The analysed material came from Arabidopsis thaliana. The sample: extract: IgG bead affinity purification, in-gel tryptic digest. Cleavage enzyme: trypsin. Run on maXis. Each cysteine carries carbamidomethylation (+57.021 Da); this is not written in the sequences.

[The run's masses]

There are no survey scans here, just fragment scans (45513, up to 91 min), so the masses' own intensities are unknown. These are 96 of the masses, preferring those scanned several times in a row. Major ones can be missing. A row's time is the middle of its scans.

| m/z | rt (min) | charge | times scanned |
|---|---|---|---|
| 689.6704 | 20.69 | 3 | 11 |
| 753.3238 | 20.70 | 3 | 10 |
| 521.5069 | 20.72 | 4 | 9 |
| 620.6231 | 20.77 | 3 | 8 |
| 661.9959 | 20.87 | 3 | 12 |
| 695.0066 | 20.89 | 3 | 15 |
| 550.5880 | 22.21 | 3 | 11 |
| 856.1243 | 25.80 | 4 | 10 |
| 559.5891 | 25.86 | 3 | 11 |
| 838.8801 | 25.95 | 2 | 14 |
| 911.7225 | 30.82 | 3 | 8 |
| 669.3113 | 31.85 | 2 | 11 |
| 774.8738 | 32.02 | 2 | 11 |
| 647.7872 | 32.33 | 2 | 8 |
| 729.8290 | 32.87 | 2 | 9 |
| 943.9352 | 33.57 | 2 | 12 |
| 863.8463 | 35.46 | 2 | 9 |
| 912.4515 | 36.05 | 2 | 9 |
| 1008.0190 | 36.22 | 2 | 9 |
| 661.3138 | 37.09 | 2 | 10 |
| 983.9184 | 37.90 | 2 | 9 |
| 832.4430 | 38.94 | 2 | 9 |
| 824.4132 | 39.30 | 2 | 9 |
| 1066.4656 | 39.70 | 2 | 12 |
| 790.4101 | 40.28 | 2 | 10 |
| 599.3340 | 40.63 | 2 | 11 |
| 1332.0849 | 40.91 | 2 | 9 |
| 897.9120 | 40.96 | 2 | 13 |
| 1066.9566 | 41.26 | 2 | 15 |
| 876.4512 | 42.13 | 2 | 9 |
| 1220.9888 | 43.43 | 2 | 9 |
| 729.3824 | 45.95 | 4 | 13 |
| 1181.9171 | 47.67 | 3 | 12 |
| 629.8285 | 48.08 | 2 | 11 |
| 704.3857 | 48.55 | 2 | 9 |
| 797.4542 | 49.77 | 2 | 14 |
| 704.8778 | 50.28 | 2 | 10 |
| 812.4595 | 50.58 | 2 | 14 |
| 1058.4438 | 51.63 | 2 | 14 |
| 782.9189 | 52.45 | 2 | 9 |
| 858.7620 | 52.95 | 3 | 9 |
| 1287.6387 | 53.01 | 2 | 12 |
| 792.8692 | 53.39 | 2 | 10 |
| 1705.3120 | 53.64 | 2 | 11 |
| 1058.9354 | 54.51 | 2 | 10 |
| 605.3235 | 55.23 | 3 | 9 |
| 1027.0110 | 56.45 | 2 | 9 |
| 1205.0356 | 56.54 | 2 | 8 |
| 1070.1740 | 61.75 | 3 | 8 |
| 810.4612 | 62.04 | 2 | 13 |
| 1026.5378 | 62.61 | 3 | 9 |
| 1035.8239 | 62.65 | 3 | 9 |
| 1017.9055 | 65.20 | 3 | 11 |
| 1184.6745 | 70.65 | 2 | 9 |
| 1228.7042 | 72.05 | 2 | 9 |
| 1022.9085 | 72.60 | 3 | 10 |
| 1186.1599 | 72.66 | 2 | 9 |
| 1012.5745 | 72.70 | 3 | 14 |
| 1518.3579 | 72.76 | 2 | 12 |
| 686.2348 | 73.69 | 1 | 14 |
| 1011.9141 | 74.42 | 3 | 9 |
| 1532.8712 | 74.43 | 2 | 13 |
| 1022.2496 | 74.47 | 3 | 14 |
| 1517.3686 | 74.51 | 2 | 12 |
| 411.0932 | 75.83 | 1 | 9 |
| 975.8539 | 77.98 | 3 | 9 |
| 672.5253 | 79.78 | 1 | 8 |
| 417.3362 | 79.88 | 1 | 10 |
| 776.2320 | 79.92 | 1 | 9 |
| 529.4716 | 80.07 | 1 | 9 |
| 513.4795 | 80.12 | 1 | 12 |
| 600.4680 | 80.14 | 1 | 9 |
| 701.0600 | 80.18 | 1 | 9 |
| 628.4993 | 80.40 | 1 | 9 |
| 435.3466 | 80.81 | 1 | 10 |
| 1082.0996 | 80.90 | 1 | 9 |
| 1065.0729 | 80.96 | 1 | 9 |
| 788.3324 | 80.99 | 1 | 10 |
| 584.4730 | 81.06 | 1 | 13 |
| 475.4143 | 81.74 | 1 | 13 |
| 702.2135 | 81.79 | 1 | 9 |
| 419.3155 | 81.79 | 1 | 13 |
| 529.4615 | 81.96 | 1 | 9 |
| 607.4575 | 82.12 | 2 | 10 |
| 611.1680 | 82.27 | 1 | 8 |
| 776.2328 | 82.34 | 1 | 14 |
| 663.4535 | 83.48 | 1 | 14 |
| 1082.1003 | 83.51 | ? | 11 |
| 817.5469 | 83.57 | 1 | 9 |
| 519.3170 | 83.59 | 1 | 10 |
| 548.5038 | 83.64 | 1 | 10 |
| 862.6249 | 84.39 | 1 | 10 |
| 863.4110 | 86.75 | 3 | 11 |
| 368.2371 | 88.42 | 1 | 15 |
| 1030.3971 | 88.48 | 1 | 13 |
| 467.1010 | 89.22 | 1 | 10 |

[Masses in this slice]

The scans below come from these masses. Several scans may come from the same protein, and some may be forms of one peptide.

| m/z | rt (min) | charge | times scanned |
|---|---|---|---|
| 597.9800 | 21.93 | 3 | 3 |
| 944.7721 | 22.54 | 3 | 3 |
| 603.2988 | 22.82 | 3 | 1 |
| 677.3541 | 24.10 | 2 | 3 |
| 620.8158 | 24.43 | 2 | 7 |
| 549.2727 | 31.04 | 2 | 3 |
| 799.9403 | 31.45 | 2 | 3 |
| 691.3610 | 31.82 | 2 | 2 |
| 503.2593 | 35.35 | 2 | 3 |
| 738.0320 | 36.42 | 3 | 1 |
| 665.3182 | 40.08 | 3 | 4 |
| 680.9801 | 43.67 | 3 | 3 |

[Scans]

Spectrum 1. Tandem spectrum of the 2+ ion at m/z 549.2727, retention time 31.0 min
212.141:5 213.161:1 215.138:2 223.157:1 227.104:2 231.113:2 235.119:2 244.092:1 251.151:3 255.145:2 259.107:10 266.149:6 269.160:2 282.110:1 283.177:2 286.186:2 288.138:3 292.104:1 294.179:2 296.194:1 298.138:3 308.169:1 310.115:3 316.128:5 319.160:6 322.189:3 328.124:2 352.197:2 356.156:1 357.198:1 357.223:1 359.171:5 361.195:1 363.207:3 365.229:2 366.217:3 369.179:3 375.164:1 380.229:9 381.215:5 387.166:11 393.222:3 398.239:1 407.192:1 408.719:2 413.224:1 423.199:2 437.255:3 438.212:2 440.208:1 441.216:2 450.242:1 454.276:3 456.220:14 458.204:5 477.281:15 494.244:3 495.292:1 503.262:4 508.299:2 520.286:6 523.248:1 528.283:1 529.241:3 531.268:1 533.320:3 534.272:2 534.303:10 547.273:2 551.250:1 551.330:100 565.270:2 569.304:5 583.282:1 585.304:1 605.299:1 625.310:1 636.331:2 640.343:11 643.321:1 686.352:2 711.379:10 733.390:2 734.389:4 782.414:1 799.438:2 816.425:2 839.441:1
First choice: [-17.0265]-QFGAAAIHGDK
Est. probability: 0.99
Alternative assignments: none close
Ions assigned: 231.113 a2, 259.107 b2, 288.138 a3, 308.169 int(IHG), 310.115 int(HGD), 316.128 b3, 319.160 y3, 322.189 int(AIH), 359.171 a4, 387.166 b4, 393.222 int(AAIH), 423.199 int(IHGD), 438.212 y4-18, 456.220 y4, 458.204 b5, 529.241 b6, 569.304 y5, 640.343 y6, 711.379 y7, 782.414 y8, 839.441 y9

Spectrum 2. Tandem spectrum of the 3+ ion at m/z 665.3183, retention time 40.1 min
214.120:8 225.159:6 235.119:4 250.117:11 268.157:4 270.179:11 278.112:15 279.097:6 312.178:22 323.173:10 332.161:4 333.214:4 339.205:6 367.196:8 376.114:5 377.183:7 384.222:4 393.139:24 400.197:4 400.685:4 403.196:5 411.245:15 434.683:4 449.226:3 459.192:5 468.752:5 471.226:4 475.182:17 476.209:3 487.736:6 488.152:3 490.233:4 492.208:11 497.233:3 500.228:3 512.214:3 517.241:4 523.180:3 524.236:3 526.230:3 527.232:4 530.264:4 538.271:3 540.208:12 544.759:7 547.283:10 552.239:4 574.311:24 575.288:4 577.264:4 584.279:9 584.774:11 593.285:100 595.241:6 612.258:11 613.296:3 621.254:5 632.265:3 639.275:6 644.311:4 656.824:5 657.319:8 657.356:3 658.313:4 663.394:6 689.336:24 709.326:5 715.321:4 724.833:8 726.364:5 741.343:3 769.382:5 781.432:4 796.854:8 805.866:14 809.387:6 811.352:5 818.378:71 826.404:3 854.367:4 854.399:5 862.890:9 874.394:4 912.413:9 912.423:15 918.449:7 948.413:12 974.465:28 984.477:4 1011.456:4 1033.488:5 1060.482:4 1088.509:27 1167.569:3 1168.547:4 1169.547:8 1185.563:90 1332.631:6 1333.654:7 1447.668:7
First choice: AVVNYDFPNGVEDYVHR
Est. probability: 0.99
Alternative assignments: none close
Ions assigned: 214.120 int(VN), 250.117 int(NY-28), 270.179 b3, 278.112 int(NY), 279.097 int(YD), 312.178 y2, 367.196 b4-17, 377.183 int(VNY), 384.222 b4, 393.139 int(NYD), 400.197 int(YVH), 400.685 y6-18^2, 411.245 y3, 487.736 y8^2, 492.208 int(VNYD), 497.233 int(PNGVE), 530.264 b5-17, 540.208 int(NYDF), 544.759 y9^2, 547.283 b5, 574.311 y4, 584.279 y10-18^2, 584.774 y10-17^2, 593.285 y10^2, 612.258 int(PNGVED), 644.311 b6-18, 658.313 y11-17^2, 689.336 y5, 715.321 y12-18^2, 796.854 y13-18^2, 805.866 y13^2, 809.387 b7, 818.378 y6, 854.367 y14-17^2, 862.890 y14^2, 912.423 y15^2, 974.465 y8, 1060.482 b10-17, 1088.509 y9, 1167.569 y10-18, 1168.547 y10-17, 1185.563 y10, 1332.631 y11, 1447.668 y12

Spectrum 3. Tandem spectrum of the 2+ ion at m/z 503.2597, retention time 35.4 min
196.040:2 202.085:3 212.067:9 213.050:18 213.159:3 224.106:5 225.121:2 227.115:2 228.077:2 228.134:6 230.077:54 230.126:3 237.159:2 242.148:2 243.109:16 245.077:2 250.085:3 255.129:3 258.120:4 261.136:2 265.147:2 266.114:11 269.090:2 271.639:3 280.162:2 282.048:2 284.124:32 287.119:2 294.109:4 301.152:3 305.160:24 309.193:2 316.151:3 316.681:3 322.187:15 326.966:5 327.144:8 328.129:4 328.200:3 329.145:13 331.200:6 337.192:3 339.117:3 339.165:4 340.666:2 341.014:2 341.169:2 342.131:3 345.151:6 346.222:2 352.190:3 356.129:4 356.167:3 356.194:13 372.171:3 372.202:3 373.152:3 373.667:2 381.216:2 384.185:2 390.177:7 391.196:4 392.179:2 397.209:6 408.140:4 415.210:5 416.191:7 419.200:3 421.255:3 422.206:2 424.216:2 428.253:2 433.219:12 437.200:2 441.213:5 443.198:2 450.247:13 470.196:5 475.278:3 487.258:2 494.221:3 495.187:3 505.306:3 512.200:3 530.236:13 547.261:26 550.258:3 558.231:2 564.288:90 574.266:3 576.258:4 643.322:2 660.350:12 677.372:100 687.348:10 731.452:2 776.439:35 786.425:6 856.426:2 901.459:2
First choice: DNVLNQFR
Est. probability: 0.99
Alternative assignments: none close
Ions assigned: 202.085 a2, 212.067 b2-18, 213.050 b2-17, 213.159 int(VL), 228.134 int(LN), 230.077 b2, 243.109 int(NQ), 301.152 a3, 305.160 y2-17, 322.187 y2, 329.145 b3, 356.194 int(LNQ), 390.177 int(NQF), 424.216 b4-18, 433.219 y3-17, 450.247 y3, 547.261 y4-17, 564.288 y4, 660.350 y5-17, 677.372 y5, 776.439 y6

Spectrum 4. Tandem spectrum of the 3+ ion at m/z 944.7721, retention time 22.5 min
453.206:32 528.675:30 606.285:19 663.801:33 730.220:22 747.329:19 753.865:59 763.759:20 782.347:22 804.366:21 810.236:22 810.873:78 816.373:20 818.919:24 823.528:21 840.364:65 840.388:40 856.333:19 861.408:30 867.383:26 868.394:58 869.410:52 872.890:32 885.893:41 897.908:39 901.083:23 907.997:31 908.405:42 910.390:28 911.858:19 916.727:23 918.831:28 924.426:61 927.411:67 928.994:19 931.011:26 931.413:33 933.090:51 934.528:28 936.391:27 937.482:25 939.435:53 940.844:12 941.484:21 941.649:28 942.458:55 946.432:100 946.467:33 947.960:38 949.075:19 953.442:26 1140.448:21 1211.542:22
First choice: LDSHSQNQKPEELN[+0.9840]GQVSPDEHSGAK
Est. probability: 0.85
Alternative assignments: none close
Ions assigned: 453.206 b4, 606.285 y12^2, 663.801 y13^2, 753.865 b13^2, 782.347 b7, 840.388 y8, 897.908 y17^2, 910.390 b8, 927.411 y9, 953.442 b17^2, 1211.542 y12

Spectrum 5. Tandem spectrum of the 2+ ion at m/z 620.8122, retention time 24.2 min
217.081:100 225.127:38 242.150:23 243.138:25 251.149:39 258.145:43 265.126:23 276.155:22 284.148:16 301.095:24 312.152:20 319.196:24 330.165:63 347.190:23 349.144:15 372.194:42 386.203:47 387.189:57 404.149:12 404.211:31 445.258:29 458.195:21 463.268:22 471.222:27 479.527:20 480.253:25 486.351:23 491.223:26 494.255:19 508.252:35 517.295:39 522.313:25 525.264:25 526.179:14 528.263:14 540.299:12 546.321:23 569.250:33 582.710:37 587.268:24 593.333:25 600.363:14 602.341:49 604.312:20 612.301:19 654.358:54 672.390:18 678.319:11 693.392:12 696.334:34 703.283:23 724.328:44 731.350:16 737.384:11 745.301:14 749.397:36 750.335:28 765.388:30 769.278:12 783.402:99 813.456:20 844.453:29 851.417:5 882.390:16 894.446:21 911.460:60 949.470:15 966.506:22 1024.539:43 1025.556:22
First choice: SELQEHIQEK
Est. probability: 0.99
Alternative assignments: none close
Ions assigned: 217.081 b2, 242.150 int(LQ), 251.149 int(HI), 258.145 y2-18, 276.155 y2, 312.152 b3-18, 330.165 b3, 386.203 y3-18, 387.189 y3-17, 404.211 y3, 508.252 int(LQEH), 517.295 y4, 569.250 b5-18, 587.268 b5, 612.301 precursor-17^2, 654.358 y5, 696.334 a6, 724.328 b6, 765.388 y6-18, 783.402 y6, 894.446 y7-17, 911.460 y7, 1024.539 y8

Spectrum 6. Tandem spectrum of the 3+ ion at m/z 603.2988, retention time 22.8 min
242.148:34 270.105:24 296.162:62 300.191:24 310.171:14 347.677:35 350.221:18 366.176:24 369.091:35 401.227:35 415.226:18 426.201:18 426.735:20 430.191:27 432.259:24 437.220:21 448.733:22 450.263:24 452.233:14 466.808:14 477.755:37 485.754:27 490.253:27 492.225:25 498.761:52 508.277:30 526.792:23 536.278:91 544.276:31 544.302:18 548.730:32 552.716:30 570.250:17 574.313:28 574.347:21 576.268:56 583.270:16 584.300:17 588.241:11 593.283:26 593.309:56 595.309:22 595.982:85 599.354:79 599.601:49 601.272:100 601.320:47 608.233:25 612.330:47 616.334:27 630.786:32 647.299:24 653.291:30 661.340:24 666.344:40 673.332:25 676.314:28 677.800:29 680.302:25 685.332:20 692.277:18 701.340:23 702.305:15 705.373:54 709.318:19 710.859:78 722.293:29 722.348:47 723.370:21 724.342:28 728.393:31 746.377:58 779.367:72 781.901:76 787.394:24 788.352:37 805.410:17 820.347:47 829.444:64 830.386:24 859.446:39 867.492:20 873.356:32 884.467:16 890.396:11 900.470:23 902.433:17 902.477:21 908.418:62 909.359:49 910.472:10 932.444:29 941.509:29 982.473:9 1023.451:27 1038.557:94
First choice: HEVAVGEGEATETTHIK
Est. probability: 0.99
Alternative assignments: none close
Ions assigned: 366.176 b3, 415.226 y7^2, 437.220 b4, 536.278 b5, 593.309 b6, 599.354 y5, 722.348 b7, 728.393 y6, 779.367 b8, 829.444 y7, 890.396 b9-18, 900.470 y8, 908.418 b9

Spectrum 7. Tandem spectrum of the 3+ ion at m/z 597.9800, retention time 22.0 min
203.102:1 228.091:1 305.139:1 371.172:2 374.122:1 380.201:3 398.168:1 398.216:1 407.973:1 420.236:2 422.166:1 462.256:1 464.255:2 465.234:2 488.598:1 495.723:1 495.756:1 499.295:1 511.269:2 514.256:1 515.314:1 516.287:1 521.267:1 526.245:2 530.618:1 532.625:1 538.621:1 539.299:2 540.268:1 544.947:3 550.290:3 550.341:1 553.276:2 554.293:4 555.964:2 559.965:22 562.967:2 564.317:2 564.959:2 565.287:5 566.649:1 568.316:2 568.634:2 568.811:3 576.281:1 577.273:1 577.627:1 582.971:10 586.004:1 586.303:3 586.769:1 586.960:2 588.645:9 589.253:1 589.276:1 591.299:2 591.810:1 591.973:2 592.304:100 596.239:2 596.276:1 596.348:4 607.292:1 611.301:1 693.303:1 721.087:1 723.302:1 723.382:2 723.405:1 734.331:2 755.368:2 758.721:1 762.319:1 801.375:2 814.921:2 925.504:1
First choice: no confident match

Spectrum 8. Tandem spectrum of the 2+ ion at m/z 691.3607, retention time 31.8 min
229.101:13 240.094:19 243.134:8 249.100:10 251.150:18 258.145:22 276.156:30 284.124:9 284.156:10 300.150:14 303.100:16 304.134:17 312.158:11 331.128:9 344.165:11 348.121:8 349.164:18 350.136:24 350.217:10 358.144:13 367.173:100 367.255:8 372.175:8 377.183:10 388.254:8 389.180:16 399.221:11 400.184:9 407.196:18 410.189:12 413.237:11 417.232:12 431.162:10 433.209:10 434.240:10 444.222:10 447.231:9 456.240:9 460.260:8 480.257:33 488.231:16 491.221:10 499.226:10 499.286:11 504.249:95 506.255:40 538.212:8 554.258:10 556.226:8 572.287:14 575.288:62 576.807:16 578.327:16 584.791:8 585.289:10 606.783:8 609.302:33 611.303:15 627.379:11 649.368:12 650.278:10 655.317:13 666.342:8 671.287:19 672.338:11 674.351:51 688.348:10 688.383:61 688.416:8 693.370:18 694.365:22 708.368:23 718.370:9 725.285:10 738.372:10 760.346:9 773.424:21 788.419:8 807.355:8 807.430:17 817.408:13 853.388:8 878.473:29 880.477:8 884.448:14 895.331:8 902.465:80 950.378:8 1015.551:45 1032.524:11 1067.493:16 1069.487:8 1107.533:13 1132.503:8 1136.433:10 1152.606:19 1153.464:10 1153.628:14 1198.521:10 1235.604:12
First choice: TQHIEVVAPMEK
Est. probability: 0.99
Alternative assignments: none close
Ions assigned: 229.101 int(PM), 243.134 int(IE), 251.150 int(HI), 258.145 y2-18, 276.156 y2, 349.164 b3-18, 358.144 int(PME), 367.173 b3, 399.221 int(EVVA), 407.196 y3, 480.257 b4, 504.249 y4, 575.288 y5, 576.807 y10^2, 609.302 b5, 674.351 y6, 708.368 b6, 773.424 y7, 807.430 b7, 878.473 b8, 884.448 y8-18, 902.465 y8, 1015.551 y9, 1152.606 y10, 1235.604 b11

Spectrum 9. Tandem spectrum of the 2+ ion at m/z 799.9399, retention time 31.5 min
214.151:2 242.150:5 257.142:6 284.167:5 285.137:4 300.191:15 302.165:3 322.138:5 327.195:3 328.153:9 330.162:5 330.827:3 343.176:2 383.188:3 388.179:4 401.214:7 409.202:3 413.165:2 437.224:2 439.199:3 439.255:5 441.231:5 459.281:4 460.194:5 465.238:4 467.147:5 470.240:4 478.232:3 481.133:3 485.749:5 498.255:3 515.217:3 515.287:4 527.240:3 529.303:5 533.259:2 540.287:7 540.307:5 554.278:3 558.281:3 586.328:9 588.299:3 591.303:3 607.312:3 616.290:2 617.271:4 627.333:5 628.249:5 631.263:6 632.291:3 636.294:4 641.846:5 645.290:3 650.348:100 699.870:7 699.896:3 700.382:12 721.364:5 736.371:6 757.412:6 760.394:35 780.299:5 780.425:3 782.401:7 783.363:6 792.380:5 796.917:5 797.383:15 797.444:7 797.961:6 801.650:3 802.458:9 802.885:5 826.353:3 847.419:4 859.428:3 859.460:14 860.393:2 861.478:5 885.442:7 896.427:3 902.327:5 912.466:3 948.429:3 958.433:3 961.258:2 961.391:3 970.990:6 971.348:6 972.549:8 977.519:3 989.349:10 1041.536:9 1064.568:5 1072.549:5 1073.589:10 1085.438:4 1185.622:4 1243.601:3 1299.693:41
First choice: SIVPETLVSSGKPER
Est. probability: 0.99
Alternative assignments: none close
Ions assigned: 300.191 b3, 401.214 y3, 439.255 int(IVPE), 441.231 int(PETL), 529.303 y4, 586.328 y5, 627.333 b6, 650.348 y12^2, 760.394 y7, 859.460 y8, 972.549 y9, 1073.589 y10, 1299.693 y12

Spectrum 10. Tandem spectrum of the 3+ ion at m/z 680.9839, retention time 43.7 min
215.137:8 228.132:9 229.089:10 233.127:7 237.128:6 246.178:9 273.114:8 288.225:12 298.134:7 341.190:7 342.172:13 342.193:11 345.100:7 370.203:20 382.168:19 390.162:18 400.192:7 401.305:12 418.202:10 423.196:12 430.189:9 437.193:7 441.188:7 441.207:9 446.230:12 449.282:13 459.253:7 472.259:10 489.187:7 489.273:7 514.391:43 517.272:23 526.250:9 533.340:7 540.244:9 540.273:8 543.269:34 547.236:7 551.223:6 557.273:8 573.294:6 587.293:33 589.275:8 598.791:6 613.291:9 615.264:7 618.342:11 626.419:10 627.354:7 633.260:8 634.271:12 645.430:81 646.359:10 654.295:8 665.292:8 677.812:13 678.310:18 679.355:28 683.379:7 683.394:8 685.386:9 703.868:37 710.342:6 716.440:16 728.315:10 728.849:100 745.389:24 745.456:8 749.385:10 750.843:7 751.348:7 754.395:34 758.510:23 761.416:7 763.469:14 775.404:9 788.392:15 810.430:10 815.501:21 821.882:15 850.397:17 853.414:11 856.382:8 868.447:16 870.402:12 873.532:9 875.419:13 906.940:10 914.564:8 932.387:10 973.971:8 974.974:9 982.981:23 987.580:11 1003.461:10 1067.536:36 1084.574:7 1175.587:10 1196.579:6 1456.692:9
First choice: unassigned

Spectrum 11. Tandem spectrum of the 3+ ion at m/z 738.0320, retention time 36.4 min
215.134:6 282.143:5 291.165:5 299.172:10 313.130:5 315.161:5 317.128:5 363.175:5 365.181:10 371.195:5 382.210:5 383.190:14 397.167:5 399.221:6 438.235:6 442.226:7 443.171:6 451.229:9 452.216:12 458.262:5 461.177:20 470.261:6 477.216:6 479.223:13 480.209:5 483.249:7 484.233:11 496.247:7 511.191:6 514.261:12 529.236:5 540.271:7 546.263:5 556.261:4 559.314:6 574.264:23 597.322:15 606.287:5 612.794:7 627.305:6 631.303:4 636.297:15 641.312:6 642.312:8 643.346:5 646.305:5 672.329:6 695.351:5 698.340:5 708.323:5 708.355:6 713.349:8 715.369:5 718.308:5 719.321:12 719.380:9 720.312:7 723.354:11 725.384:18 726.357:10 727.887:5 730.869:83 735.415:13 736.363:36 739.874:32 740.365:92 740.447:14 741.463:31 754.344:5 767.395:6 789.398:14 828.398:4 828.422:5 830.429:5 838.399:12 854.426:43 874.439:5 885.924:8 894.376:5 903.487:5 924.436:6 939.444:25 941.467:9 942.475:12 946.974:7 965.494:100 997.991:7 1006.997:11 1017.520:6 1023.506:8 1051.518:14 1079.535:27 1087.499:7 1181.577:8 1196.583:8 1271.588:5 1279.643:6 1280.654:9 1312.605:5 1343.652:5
First choice: SKELTTEIDNNIEQISSYK
Est. probability: 0.85
Alternative assignments: none close
Ions assigned: 299.172 y5^2, 458.262 b4, 484.233 y4, 559.314 b5, 597.322 y5, 708.355 y6-17, 725.384 y6, 789.398 b7, 854.426 y7, 1017.520 b9

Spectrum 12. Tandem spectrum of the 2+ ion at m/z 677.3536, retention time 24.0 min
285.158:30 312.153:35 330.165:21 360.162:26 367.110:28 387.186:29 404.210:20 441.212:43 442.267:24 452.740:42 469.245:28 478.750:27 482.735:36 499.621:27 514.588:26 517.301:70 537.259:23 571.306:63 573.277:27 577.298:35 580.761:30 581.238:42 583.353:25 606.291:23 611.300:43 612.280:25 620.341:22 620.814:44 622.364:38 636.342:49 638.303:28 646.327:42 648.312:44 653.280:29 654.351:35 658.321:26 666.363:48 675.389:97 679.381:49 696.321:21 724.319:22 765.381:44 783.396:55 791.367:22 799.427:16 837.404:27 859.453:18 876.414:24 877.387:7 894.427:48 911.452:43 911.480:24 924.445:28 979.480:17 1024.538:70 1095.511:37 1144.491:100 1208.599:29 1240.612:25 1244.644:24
Against scan 5, the neutral mass is about 113.08 Da heavier. The peaks in common include that scan's y3, y4, y5, y6, y7 and y8. Moved by the same mass: that scan's b2 to 330.165 (b3 here), b6 to 837.404 (b7 here).
First choice: ISELQEHIQEK
Est. probability: 0.99
Alternative assignments: none close
Ions assigned: 312.153 b3-18, 330.165 b3, 387.186 y3-17, 404.210 y3, 517.301 y4, 571.306 b5, 577.298 y9^2, 620.814 y10^2, 636.342 y5-18, 654.351 y5, 765.381 y6-18, 783.396 y6, 837.404 b7, 894.427 y7-17, 911.452 y7, 1024.538 y8, 1240.612 y10

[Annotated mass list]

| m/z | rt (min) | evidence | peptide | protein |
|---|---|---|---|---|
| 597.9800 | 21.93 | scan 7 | unlabelled | - |
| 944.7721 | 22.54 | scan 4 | LDSHSQNQKPEELN[+0.9840]GQVSPDEHSGAK | DUF7725 domain-containing protein (A0A178UAS7) |
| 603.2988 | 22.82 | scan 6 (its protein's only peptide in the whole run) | HEVAVGEGEATETTHIK | TBL16 (rests on one peptide) |
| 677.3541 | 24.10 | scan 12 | ISELQEHIQEK | DUF7725 domain-containing protein (A0A178UAS7) |
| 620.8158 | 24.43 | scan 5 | SELQEHIQEK | DUF7725 domain-containing protein (A0A178UAS7) |
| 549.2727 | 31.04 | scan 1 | [-17.0265]-QFGAAAIHGDK | RH14 |
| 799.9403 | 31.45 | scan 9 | SIVPETLVSSGKPER | DUF7725 domain-containing protein (A0A178UAS7) |
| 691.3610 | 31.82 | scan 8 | TQHIEVVAPMEK | RH14 |
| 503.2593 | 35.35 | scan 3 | DNVLNQFR | RH14 |
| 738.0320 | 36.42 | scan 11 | SKELTTEIDNNIEQISSYK | KRT10 of Homo sapiens (or a close relative), a contaminant |
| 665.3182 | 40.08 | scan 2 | AVVNYDFPNGVEDYVHR | RH14 |
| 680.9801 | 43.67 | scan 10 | unlabelled | - |

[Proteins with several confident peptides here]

- Scans 1, 2, 3 and 8: 4 peptides of DEAD-box ATP-dependent RNA helicase 14 (RH14, Q8H136). These scans cover residues 378-389, 426-436, 442-449 and 473-489 of its 619 residues.
- Scans 4, 5, 9 and 12: 4 peptides of DUF7725 domain-containing protein (At5g53620, A0A178UAS7). These scans cover residues 195-205 and 503-543 of its 682 residues.